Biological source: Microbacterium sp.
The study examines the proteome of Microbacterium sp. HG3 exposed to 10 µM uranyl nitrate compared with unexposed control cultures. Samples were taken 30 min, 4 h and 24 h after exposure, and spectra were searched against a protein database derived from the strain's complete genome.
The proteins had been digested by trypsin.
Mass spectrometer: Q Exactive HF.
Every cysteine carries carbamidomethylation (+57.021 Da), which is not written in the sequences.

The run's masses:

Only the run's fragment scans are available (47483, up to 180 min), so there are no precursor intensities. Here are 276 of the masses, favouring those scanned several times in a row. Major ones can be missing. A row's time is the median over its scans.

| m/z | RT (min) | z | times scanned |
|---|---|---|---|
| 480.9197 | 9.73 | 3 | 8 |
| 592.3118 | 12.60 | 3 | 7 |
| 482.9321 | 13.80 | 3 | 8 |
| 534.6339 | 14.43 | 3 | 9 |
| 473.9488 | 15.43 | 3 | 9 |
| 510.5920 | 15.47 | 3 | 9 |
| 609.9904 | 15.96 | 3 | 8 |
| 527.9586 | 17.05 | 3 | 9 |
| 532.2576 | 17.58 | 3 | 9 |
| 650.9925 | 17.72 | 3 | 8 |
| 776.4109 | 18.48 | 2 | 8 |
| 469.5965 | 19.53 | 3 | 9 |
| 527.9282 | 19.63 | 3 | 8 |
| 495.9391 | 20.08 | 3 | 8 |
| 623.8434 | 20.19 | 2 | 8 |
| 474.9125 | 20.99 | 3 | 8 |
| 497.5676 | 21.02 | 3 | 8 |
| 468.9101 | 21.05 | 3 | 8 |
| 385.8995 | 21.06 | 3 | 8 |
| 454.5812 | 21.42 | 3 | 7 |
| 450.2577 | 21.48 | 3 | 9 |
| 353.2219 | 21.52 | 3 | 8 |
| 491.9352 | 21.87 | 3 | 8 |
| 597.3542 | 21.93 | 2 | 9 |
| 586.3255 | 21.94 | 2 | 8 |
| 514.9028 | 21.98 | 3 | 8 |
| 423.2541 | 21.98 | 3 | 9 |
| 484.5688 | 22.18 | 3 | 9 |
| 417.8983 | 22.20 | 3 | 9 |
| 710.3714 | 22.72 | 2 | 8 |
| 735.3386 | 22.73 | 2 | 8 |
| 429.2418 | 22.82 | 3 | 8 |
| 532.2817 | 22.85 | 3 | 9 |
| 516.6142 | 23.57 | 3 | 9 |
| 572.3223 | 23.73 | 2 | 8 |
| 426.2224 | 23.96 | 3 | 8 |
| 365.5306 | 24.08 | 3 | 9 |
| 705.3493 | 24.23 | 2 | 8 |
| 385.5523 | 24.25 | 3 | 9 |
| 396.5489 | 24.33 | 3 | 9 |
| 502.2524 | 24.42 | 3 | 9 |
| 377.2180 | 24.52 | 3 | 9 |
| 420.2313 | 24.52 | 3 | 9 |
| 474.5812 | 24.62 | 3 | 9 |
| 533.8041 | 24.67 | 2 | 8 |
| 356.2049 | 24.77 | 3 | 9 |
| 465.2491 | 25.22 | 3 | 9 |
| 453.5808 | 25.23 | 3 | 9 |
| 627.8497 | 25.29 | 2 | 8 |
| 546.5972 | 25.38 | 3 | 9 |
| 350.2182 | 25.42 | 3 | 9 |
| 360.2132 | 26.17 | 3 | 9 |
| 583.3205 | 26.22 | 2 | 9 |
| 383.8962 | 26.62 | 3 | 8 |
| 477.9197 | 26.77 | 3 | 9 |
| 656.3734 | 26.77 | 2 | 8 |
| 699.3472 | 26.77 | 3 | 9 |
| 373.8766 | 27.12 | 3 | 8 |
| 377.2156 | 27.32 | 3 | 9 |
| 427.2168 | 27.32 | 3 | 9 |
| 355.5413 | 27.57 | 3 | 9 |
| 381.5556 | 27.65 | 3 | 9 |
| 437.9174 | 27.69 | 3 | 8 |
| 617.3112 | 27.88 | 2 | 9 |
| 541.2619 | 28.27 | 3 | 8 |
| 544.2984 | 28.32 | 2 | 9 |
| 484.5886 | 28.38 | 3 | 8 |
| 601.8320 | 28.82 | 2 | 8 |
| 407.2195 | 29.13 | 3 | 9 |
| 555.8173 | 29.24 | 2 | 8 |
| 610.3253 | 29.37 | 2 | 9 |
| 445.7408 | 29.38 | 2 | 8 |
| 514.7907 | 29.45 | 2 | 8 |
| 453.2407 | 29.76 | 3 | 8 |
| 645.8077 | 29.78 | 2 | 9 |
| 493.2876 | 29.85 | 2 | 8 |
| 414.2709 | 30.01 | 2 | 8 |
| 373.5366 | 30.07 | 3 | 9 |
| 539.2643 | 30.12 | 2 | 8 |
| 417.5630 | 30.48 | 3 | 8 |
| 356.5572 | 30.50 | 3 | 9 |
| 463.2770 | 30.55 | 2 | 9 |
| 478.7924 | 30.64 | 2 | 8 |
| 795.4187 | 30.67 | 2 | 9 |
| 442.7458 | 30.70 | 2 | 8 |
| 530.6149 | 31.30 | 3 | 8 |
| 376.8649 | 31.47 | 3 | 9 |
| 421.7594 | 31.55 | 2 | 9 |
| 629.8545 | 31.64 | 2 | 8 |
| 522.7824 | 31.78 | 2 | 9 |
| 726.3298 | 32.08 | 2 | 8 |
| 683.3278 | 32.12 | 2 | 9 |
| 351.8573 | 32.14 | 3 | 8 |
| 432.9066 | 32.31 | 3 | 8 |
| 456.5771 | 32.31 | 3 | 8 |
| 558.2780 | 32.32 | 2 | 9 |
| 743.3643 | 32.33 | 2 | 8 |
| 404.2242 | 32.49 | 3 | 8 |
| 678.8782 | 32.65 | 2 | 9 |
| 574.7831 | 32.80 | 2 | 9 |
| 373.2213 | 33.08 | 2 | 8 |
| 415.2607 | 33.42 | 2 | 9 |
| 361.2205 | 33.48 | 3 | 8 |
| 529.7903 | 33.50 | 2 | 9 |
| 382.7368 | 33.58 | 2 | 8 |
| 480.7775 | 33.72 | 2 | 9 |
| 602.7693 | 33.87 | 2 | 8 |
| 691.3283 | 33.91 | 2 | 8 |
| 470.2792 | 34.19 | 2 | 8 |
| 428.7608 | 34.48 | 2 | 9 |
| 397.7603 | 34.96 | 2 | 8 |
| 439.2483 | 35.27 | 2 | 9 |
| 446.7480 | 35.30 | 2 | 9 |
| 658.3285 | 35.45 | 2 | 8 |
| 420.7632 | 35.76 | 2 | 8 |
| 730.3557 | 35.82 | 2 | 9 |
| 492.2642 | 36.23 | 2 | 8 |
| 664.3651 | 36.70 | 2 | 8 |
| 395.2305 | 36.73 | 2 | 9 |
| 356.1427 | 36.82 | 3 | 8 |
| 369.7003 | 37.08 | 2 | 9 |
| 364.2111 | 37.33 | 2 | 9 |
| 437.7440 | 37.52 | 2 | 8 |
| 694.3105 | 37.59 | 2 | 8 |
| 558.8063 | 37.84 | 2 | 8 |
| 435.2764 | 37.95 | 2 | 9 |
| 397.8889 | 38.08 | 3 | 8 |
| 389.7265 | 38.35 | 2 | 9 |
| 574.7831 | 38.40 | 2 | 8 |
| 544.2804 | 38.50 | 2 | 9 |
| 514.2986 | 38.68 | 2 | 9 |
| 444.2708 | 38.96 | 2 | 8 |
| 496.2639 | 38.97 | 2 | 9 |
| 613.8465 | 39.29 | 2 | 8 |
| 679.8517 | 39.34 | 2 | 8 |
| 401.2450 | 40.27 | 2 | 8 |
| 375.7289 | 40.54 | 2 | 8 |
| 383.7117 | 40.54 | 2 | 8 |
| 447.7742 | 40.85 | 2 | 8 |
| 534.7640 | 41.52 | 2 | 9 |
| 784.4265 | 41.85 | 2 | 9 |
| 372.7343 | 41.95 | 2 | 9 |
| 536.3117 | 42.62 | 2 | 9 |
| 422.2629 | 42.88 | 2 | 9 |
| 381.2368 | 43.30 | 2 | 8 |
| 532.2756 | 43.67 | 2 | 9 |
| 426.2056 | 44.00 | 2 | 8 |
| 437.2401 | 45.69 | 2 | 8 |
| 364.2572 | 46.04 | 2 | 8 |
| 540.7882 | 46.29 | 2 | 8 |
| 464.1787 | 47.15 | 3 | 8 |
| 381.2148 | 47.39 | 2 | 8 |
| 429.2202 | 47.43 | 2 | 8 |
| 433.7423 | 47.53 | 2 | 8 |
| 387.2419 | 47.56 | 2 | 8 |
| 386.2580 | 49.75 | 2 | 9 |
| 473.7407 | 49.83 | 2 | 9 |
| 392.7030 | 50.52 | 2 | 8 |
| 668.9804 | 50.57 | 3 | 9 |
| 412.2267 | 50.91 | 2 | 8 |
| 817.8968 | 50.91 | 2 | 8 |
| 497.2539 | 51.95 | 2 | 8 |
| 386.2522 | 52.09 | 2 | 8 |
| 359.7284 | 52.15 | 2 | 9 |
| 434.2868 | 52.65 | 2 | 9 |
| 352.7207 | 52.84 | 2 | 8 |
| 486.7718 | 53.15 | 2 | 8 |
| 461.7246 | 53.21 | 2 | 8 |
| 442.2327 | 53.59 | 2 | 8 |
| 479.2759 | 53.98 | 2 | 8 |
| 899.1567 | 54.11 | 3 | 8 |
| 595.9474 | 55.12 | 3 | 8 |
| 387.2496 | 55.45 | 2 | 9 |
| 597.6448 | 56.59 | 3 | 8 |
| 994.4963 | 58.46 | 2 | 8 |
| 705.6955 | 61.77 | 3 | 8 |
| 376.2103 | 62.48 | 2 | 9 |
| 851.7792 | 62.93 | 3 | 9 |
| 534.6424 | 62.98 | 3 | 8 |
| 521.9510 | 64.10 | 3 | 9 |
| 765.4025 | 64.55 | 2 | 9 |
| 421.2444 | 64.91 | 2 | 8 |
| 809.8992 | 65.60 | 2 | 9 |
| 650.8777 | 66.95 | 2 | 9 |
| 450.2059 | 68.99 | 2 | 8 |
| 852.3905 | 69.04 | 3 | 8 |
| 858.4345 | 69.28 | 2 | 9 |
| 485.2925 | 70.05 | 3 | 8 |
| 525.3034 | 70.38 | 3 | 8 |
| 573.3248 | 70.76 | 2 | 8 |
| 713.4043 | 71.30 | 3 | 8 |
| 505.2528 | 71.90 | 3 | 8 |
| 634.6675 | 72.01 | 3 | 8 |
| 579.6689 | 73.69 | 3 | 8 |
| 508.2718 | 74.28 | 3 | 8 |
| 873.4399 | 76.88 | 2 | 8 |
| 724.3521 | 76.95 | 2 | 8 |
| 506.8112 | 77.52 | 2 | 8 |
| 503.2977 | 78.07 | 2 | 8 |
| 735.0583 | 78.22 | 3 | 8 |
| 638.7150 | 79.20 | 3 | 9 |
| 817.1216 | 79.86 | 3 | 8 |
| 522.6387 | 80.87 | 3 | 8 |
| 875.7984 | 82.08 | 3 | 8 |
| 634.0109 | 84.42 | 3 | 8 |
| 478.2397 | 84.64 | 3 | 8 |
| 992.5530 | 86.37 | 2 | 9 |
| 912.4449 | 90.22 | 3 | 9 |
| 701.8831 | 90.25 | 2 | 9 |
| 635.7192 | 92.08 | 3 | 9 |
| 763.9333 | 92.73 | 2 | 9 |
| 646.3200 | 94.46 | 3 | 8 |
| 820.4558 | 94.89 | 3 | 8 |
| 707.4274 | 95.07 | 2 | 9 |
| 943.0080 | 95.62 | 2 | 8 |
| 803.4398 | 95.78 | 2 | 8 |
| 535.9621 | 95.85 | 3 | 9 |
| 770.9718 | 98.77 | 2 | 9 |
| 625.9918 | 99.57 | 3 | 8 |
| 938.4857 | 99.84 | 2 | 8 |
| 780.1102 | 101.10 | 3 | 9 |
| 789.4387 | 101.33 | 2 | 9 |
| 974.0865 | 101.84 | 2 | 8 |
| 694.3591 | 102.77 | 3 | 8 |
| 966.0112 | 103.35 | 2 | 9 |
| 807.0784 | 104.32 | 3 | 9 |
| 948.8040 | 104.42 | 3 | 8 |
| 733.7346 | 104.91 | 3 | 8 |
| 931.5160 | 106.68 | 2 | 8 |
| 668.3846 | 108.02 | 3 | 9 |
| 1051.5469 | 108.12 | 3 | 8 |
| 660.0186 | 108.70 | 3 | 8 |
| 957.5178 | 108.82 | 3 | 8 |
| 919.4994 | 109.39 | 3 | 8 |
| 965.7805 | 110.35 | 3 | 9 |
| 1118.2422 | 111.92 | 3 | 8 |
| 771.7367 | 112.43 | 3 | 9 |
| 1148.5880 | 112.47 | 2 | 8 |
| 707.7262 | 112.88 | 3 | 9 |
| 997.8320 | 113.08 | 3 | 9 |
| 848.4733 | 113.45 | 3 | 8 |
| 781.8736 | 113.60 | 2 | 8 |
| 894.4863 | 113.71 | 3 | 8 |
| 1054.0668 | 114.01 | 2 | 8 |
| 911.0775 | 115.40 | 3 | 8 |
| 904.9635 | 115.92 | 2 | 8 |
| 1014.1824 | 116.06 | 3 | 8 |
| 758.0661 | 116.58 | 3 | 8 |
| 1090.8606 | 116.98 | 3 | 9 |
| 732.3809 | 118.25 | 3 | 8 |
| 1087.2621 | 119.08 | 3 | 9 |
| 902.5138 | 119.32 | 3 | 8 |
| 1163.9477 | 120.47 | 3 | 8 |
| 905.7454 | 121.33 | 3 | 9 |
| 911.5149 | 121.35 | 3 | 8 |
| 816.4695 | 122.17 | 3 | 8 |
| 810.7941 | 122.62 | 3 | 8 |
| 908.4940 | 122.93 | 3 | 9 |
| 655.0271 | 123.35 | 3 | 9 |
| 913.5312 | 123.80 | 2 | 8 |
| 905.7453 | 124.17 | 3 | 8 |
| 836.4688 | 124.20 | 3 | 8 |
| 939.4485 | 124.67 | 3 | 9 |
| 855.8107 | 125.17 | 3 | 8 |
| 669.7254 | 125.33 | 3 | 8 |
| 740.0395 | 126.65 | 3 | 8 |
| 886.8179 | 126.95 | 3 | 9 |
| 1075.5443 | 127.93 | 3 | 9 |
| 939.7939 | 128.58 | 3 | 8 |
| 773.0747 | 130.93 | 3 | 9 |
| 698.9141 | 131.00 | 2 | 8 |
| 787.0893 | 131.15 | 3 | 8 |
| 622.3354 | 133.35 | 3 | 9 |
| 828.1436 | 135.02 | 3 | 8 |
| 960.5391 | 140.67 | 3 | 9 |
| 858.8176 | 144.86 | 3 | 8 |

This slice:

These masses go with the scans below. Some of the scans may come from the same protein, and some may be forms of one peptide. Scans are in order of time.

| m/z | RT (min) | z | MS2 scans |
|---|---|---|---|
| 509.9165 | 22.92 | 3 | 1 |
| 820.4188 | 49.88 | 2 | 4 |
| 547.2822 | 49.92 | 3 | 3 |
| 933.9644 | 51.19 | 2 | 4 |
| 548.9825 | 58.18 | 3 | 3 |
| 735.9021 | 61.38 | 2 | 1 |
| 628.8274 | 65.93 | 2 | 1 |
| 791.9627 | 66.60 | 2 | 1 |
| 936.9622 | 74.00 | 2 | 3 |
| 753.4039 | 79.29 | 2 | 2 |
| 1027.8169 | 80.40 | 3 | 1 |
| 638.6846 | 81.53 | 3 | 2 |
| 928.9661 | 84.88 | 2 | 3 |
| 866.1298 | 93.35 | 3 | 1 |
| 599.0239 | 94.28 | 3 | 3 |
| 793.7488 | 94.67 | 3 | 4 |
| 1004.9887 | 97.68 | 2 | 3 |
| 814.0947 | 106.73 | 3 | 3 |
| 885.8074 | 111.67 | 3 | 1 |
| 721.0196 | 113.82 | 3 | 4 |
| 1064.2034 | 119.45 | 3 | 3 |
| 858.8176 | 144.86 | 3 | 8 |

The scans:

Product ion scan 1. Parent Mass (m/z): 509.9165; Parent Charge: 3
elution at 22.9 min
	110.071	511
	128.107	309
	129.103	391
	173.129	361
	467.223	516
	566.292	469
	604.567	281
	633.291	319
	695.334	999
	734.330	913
Call: HTIDVEVTDDAGQK
Estimated confidence: fairly high
Lower-ranked matches: none found
Assigned peaks: imm. H 110.07; y1-H2O 129.10; b4 467.22; b5 566.29; b6 695.33; y7 734.33

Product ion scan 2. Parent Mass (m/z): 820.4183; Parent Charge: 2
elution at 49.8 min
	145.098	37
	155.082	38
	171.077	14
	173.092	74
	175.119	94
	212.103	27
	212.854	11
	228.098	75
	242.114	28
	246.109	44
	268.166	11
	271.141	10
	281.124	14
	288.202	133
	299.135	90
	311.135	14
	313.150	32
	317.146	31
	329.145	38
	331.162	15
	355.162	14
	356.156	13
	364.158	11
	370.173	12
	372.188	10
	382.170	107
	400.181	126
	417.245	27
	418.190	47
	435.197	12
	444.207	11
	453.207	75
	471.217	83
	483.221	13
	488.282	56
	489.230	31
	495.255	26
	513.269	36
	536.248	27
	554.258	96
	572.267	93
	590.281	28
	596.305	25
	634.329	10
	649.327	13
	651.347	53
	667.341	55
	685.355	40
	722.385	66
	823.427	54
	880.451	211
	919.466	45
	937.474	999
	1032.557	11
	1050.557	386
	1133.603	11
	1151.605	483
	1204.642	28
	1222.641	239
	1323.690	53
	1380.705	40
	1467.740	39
Call: ATSGTATIGGTAYAELR
Estimated confidence: fairly high
Lower-ranked matches: none found
Assigned peaks: a2 145.10; b2-H2O 155.08; b2 173.09; y1 175.12; internal TSG-H2O 228.10; b3-H2O 242.11; internal TSG 246.11; y2 288.20; b4-H2O 299.14; b4 317.15; internal GTAT 331.16; b5-H2O 400.18; y3 417.25; b5 418.19; b6-H2O 471.22; y4 488.28; b6 489.23; b7-H2O 572.27; b7 590.28; y5 651.35; b8-H2O 685.36; y6 722.39; y7 823.43; y8 880.45; y9-H2O 919.47; y9 937.47; y10-H2O 1032.56; y10 1050.56; y11-H2O 1133.60; y11 1151.61; y12-H2O 1204.64; y12 1222.64; y13 1323.69; y14 1380.71; y15 1467.74

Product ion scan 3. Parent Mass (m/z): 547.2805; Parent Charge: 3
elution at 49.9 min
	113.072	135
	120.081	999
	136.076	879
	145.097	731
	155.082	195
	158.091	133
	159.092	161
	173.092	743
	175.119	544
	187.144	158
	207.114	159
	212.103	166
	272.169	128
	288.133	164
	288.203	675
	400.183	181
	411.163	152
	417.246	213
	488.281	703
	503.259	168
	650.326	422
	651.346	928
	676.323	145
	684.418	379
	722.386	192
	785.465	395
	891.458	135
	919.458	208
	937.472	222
The same neutral mass as scan 2, at another charge and at about the same time. The peaks in common include that scan's b2, y1, y2, y3, y4, y5, y6 and y9.
Call: ATSGTATIGGTAYAELR
Estimated confidence: fairly high
Lower-ranked matches: none found
Assigned peaks: imm. Y 136.08; a2 145.10; b2-H2O 155.08; y1-NH3 158.09; b2 173.09; y1 175.12; y2 288.20; b5-H2O 400.18; y3 417.25; y4 488.28; y5 651.35; y6 722.39; y9-H2O 919.46; y9 937.47

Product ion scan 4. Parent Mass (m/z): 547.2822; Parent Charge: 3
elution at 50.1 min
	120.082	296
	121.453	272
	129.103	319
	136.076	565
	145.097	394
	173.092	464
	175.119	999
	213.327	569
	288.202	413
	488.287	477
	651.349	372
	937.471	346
The same neutral mass as scan 2, at another charge and at about the same time. Recurring here: that scan's b2, y1, y2, y4, y5 and y9.
Call: ATSGTATIGGTAYAELR
Estimated confidence: low
Lower-ranked matches: ATSGTATIGGATYAELR [low]
Different peptides fit this precursor.
Assigned peaks (top candidate): imm. Y 136.08; a2 145.10; b2 173.09; y1 175.12; y2 288.20; y4 488.29; y5 651.35; y9 937.47

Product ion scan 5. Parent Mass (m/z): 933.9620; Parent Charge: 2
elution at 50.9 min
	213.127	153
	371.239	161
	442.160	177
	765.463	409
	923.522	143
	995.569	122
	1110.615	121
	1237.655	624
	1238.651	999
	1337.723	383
Call: ASADDAVGADASAPSPIPVR
Estimated confidence: low
Lower-ranked matches: none found
Assigned peaks: y3 371.24; b5-H2O 442.16; y7 765.46; y9 923.52; y13 1237.66

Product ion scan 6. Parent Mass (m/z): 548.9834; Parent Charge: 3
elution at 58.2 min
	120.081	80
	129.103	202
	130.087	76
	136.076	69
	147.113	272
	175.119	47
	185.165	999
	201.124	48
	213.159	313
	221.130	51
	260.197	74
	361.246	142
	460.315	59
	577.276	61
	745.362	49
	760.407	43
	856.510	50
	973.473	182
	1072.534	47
Call: LVTFGRDPAVEVTIK
Estimated confidence: fairly high
Lower-ranked matches: none found
Assigned peaks: imm. F 120.08; y1-H2O 129.10; y1-NH3 130.09; y1 147.11; a2 185.17; internal VT 201.12; b2 213.16; y2 260.20; y3 361.25; y4 460.32; y8 856.51

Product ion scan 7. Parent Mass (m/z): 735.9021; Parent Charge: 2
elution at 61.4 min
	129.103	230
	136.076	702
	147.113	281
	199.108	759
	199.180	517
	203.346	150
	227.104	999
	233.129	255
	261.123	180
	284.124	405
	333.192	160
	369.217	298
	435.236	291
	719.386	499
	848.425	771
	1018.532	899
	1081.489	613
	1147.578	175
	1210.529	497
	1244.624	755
Call: LIPEGIEGQVPYR
Estimated confidence: high
Lower-ranked matches: none found
Protein: IMP dehydrogenase (guaB, A0ACD4B9H0, Microbacterium maritypicum)
Assigned peaks: imm. Y 136.08; internal PE-CO 199.11; a2 199.18; internal PE 227.10; internal PY-CO 233.13; internal PY 261.12; internal PEG 284.12; y3 435.24; y6 719.39; y7 848.43; y9 1018.53; y10 1147.58; y11 1244.62

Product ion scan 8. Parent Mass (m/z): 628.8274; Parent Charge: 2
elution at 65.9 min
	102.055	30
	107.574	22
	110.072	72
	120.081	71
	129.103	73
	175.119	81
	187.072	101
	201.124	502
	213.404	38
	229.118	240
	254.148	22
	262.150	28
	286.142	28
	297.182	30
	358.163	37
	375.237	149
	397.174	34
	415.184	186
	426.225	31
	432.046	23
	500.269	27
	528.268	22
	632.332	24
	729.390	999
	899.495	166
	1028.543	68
Call: DLEGLPAADLSR
Estimated confidence: high
Lower-ranked matches: none found
Protein: DUF58 domain-containing protein (F6W70_12115, A0AAD3ZY18, Microbacterium maritypicum)
Assigned peaks: imm. E 102.06; y1 175.12; internal EG 187.07; a2 201.12; b2 229.12; y2 262.15; b3 358.16; y3 375.24; b4-H2O 397.17; b4 415.18; a5 500.27; b5 528.27; y6 632.33; y7 729.39; y9 899.50; y10 1028.54

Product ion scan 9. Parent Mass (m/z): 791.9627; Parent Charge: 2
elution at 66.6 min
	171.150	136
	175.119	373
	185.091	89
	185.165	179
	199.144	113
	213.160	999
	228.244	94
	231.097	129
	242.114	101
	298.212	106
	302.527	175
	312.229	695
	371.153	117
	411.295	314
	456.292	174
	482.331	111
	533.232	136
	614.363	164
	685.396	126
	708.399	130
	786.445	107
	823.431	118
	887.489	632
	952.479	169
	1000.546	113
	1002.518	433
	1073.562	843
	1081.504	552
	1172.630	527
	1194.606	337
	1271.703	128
Call: VLVVVADTTASAPALR
Estimated confidence: high
Lower-ranked matches: none found
Protein: DUF58 domain-containing protein (F6W70_12115, A0AAD3ZY18, Microbacterium maritypicum)
Assigned peaks: internal VV-CO 171.15; y1 175.12; a2 185.17; internal VV 199.14; b2 213.16; internal VVV 298.21; b3 312.23; b4 411.30; y4 456.29; y6 614.36; y7 685.40; y8 786.45; y9 887.49; y10 1002.52; y11 1073.56; y12 1172.63; y13 1271.70

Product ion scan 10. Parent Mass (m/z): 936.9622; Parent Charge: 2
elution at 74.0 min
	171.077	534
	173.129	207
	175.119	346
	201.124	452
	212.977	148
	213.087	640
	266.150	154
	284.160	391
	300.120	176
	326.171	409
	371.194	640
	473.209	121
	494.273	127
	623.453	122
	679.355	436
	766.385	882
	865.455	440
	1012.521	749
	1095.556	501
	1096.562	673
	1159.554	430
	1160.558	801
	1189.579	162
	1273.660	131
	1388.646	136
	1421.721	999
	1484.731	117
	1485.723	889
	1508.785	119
Call: LSTSPDIM[Oxidation]FVSGQTAFR
Estimated confidence: high
Lower-ranked matches: none found
Assigned peaks: a2 173.13; y1 175.12; b2 201.12; internal PD 213.09; b3-H2O 284.16; internal SPD 300.12; internal PDI 326.17; b4-H2O 371.19; internal PDIM[Oxidation] 473.21; y4 494.27; y6 679.36; y7 766.39; y8 865.46; y9 1012.52; y10-CH4SO 1095.56; y10-CH4SO M+1 1096.56; y10 1159.55; y13 1484.73

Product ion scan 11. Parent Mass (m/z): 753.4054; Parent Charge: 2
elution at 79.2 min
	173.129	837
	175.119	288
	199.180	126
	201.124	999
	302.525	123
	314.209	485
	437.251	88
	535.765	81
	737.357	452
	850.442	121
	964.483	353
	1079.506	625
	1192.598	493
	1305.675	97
Call: SLLLDNINADYVR
Estimated confidence: high
Lower-ranked matches: none found
Protein: ABC transporter permease (NMQ05_07835, A0ACD4BAQ7, Microbacterium maritypicum)
Assigned peaks: a2 173.13; y1 175.12; b2 201.12; b3 314.21; y3 437.25; y6 737.36; y7 850.44; y8 964.48; y9 1079.51; y10 1192.60; y11 1305.68

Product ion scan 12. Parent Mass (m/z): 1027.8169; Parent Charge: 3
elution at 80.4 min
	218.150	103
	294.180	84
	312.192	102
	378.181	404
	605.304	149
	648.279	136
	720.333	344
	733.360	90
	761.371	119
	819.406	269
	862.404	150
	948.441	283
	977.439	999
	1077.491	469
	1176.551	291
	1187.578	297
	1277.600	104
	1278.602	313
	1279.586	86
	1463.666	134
Call: RSESGMITDPITTTQDATVEEVDNLCAK
Estimated confidence: high
Lower-ranked matches: none found
Protein: IMP dehydrogenase (guaB, A0ACD4B9H0, Microbacterium maritypicum)
Assigned peaks: y2 218.15; internal PIT-H2O 294.18; internal PIT 312.19; y3 378.18; y5 605.30; b6 648.28; y6 720.33; b7 761.37; y7 819.41; b8 862.40; y8 948.44; b9 977.44; y9 1077.49; y10 1176.55; b11 1187.58; y11 1277.60; y13 1463.67

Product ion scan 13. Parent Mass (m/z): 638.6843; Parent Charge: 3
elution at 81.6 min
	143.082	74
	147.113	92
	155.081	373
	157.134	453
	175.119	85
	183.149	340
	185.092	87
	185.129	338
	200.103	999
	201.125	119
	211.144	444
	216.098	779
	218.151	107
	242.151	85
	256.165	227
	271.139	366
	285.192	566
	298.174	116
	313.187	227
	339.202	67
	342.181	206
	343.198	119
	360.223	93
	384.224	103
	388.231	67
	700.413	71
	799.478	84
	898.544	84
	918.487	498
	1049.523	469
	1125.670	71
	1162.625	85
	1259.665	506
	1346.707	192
Call: AGAIAALSPIMSEVKDAAAK
Estimated confidence: high
Lower-ranked matches: none found
Protein: Phosphoribosylformylglycinamidine synthase subunit PurQ (purQ, A0A4Y4B8N4, Microbacterium maritypicum)
Assigned peaks: internal AA 143.08; y1 147.11; internal AI-CO 157.13; internal PI-CO 183.15; internal SP 185.09; internal AI 185.13; b3 200.10; y2-NH3 201.13; internal PI 211.14; y2 218.15; internal GAI 242.15; internal AIA 256.17; a4 285.19; internal LSP 298.17; b4 313.19; y4-NH3 343.20; y4 360.22; b5 384.22; y9 918.49; y10 1049.52; y11 1162.63; y12 1259.67; y13 1346.71
Another precursor seems to contribute: TNIPLIHQVVVAQLAAAR (3+), giving y1 175.12; b2 216.10; y4 388.23; y7 700.41; y8 799.48; y9 898.54; y11 1125.67

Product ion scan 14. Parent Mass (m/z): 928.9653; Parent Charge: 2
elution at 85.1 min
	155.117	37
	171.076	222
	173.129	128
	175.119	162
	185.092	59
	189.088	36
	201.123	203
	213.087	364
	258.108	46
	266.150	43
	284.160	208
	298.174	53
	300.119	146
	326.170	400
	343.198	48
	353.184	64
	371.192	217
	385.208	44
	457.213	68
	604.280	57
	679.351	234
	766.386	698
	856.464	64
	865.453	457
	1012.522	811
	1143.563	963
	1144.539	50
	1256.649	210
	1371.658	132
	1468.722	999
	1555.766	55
Compared with scan 10, the neutral mass is about 15.99 Da lighter. Recurring here: scan 10's b2, y1, y6, y7, y8 and y9. Shifted by that mass: scan 10's y10 to 1143.56, y13 to 1468.72.
Call: LSTSPDIMFVSGQTAFR
Estimated confidence: high
Lower-ranked matches: none found
Assigned peaks: internal ST-H2O 171.08; a2 173.13; y1 175.12; internal SP 185.09; internal ST 189.09; b2 201.12; internal PD 213.09; b3-H2O 284.16; internal SPD 300.12; internal PDI 326.17; b4-H2O 371.19; internal PDIM 457.21; internal PDIMF 604.28; y6 679.35; y7 766.39; y8 865.45; y9 1012.52; y10 1143.56; y11 1256.65; y12 1371.66; y13 1468.72; y14 1555.77

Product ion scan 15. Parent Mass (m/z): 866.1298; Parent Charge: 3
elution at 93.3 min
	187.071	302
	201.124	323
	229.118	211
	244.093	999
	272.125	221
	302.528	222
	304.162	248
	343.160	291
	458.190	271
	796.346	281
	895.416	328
Call: DAGVDVLVVDTANGQSQGVIDLVRR
Estimated confidence: low
Lower-ranked matches: none found
Protein: IMP dehydrogenase (guaB, A0ACD4B9H0, Microbacterium maritypicum), if the peptide is right
Assigned peaks: b2 187.07; internal ID-CO 201.12; internal ID 229.12; b3 244.09; internal GVD 272.13; b4 343.16; b5 458.19

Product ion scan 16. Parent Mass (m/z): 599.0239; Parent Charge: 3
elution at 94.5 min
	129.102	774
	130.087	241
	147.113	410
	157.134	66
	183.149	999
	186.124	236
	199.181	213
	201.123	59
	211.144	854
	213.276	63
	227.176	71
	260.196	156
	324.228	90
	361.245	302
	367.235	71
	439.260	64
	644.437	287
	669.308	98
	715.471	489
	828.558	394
Call: LPLIDDDGKLAGLITIK
Estimated confidence: low
Lower-ranked matches: LPLVDDEGKLAGLITIK [low]
Different peptides fit this precursor.
Assigned peaks (top candidate): y1-H2O 129.10; y1-NH3 130.09; y1 147.11; a2 183.15; internal GK 186.12; internal LI-CO 199.18; b2 211.14; internal LI 227.18; y2 260.20; b3 324.23; y3 361.25; y6 644.44; internal PLIDDD 669.31; y7 715.47; y8 828.56

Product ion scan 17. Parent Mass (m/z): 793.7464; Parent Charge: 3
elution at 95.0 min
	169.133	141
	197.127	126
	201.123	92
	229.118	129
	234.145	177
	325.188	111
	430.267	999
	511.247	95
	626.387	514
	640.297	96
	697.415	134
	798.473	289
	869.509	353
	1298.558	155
Call: LDVSDEPANVEEIVATAPVPVSK
Estimated confidence: fairly high
Lower-ranked matches: none found
Assigned peaks: internal PV-CO 169.13; internal PV 197.13; a2 201.12; b2 229.12; y2 234.15; y4 430.27; y6 626.39; internal PANVEE 640.30; y8 798.47; y9 869.51

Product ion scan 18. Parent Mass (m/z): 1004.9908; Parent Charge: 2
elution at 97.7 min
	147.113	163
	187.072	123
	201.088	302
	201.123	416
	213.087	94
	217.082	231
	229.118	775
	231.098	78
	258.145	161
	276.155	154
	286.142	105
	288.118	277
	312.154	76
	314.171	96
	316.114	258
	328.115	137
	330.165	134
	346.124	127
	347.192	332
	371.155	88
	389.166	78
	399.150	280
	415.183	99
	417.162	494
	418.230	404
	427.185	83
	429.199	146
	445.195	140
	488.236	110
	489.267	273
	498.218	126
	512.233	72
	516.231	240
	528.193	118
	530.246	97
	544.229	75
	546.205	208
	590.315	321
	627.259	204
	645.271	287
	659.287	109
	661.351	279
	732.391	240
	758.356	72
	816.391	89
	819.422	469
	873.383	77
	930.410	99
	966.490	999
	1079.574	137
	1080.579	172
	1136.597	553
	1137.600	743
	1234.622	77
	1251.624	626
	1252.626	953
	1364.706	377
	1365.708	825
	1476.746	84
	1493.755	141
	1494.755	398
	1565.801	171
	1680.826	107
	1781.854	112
Call: VETDAELDGIFSAATAAAEK
Estimated confidence: high
Lower-ranked matches: none found
Assigned peaks: y1 147.11; internal DA 187.07; internal AE 201.09; a2 201.12; internal ET-H2O 213.09; internal TD 217.08; b2 229.12; internal ET 231.10; y2-H2O 258.15; y2 276.16; internal LDG 286.14; internal TDA 288.12; b3-H2O 312.15; internal AEL 314.17; internal DAE 316.11; internal ETD-H2O 328.12; b3 330.17; internal ETD 346.12; y3 347.19; internal ELDG 415.18; internal ETDA 417.16; y4 418.23; b4-H2O 427.19; internal DAEL 429.20; b4 445.20; a5 488.24; y5 489.27; b5-H2O 498.22; b5 516.23; y6 590.32; b6-H2O 627.26; b6 645.27; y7 661.35; y8 732.39; b7 758.36; y9 819.42; b8 873.38; b9 930.41; y10 966.49; y11 1079.57; y11 M+1 1080.58; y12 1136.60; y12 M+1 1137.60; y13 1251.62; y13 M+1 1252.63; y14 1364.71; y15 1493.76

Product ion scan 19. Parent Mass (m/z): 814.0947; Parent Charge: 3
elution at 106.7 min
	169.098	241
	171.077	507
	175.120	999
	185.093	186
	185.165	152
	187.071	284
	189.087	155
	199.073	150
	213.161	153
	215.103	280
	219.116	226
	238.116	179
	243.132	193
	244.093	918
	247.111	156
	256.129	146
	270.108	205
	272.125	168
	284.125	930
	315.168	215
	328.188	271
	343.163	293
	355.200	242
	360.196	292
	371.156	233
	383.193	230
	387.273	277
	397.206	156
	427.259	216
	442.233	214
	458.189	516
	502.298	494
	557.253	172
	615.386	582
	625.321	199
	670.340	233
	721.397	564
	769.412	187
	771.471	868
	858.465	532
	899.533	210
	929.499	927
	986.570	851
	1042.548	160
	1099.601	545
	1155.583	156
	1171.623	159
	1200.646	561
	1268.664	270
Call: DAGVDVLVVDTANGQSQGVIDLVR
Estimated confidence: high
Lower-ranked matches: none found
Protein: IMP dehydrogenase (guaB, A0ACD4B9H0, Microbacterium maritypicum)
Assigned peaks: y1 175.12; internal VL-CO 185.17; b2 187.07; internal VL 213.16; internal VD 215.10; b3 244.09; internal GVD 272.13; a4 315.17; internal DVL 328.19; b4 343.16; y3 387.27; internal VDVL 427.26; b5 458.19; y4 502.30; b6 557.25; y5 615.39; b7 670.34; b8 769.41; y7 771.47; y8 899.53; y9 986.57; b12 1155.58; y12-NH3 1268.66

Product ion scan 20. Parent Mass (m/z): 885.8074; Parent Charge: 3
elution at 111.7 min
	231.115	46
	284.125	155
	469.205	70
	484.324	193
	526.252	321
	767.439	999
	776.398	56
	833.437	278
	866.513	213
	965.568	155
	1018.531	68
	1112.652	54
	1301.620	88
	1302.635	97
Call: APDLEPPLPEGANIEFVVPGEPLVR
Estimated confidence: fairly high
Lower-ranked matches: none found
Assigned peaks: b3 284.13; internal PEGAN 469.21; y4 484.32; b5 526.25; y7 767.44; b8 833.44; y8 866.51; y9 965.57; y10 1112.65; b13 1301.62

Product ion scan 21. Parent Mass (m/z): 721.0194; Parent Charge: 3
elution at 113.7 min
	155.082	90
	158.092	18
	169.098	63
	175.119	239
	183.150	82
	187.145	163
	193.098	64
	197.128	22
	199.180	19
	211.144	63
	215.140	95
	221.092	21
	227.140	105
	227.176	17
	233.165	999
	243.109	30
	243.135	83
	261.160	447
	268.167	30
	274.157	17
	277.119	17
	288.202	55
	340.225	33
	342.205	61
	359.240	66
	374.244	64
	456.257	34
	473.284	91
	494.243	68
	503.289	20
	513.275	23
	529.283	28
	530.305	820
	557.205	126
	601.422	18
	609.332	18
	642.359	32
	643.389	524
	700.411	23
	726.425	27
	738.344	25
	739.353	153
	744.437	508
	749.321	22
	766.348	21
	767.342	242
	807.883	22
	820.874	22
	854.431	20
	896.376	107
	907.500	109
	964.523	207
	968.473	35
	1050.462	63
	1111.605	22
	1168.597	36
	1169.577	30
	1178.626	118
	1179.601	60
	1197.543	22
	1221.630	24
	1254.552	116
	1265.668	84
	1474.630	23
Call: no peptide assigned

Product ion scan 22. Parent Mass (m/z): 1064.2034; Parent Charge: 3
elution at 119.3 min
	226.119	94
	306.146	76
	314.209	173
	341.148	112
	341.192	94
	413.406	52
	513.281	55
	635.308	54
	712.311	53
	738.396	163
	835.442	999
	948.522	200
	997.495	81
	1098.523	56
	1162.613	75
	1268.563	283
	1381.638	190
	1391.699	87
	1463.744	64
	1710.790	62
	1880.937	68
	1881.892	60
Call: VITPQDSVEDLIAFAEANDVDLPPQATHGK
Estimated confidence: fairly high
Lower-ranked matches: none found
Assigned peaks: internal PQ 226.12; b3 314.21; internal PQD 341.15; y3 341.19; y5 513.28; y7 738.40; y8 835.44; y9 948.52; y19++ 997.50; y11 1162.61; y13 1391.70; y18 1880.94
Another precursor seems to contribute: YAALTDILGAEDALGDMDFK (2+), giving b3 306.15; b6 635.31; y13 1381.64; y16 1710.79

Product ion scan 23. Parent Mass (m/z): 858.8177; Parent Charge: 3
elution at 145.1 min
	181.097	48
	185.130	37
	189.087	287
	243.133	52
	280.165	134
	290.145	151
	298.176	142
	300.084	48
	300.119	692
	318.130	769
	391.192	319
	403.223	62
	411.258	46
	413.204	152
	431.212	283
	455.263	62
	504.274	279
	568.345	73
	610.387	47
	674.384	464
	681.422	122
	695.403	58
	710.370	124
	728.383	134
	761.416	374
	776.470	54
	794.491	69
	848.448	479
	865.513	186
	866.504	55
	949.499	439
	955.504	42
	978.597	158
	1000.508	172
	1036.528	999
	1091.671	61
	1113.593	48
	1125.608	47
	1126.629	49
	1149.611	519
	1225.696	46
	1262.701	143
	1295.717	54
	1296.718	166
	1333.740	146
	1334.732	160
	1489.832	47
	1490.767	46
Call: unidentified

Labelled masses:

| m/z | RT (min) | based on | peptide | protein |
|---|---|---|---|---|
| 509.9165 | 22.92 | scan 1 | HTIDVEVTDDAGQK | - |
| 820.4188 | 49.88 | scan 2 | ATSGTATIGGTAYAELR | - |
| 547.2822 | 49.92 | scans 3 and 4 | ATSGTATIGGTAYAELR | - |
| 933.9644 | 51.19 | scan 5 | ASADDAVGADASAPSPIPVR (uncertain) | - |
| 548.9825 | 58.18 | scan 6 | LVTFGRDPAVEVTIK | - |
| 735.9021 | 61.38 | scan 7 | LIPEGIEGQVPYR | guaB |
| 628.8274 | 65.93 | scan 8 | DLEGLPAADLSR | DUF58 domain-containing protein (A0AAD3ZY18) |
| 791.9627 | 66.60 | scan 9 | VLVVVADTTASAPALR | DUF58 domain-containing protein (A0AAD3ZY18) |
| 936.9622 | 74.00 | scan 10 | LSTSPDIM[Oxidation]FVSGQTAFR | - |
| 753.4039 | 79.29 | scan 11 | SLLLDNINADYVR | ABC transporter permease (A0ACD4BAQ7) |
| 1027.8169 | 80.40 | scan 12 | RSESGMITDPITTTQDATVEEVDNLCAK | guaB |
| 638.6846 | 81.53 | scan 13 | AGAIAALSPIMSEVKDAAAK | purQ |
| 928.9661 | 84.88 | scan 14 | LSTSPDIMFVSGQTAFR | - |
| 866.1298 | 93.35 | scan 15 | DAGVDVLVVDTANGQSQGVIDLVRR (uncertain) | guaB, if the peptide is right |
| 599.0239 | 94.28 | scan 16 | LPLIDDDGKLAGLITIK (only a guess) | - |
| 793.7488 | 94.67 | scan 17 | LDVSDEPANVEEIVATAPVPVSK | - |
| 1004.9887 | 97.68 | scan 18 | VETDAELDGIFSAATAAAEK | - |
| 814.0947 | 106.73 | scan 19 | DAGVDVLVVDTANGQSQGVIDLVR | guaB |
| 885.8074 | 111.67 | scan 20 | APDLEPPLPEGANIEFVVPGEPLVR | - |
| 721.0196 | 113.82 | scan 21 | not assigned | - |
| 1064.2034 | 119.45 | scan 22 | VITPQDSVEDLIAFAEANDVDLPPQATHGK | - |
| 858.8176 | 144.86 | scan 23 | not assigned | - |

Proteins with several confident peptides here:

- Scans 7, 12 and 19: 3 peptides of IMP dehydrogenase (guaB, A0ACD4B9H0, Microbacterium maritypicum). These scans cover residues 91-118, 244-267 and 426-438 of its 500 residues. Scan 15 may belong here too.
- Scans 8 and 9: 2 peptides of DUF58 domain-containing protein (F6W70_12115, A0AAD3ZY18, Microbacterium maritypicum). These scans cover residues 210-221 and 380-395 of its 420 residues.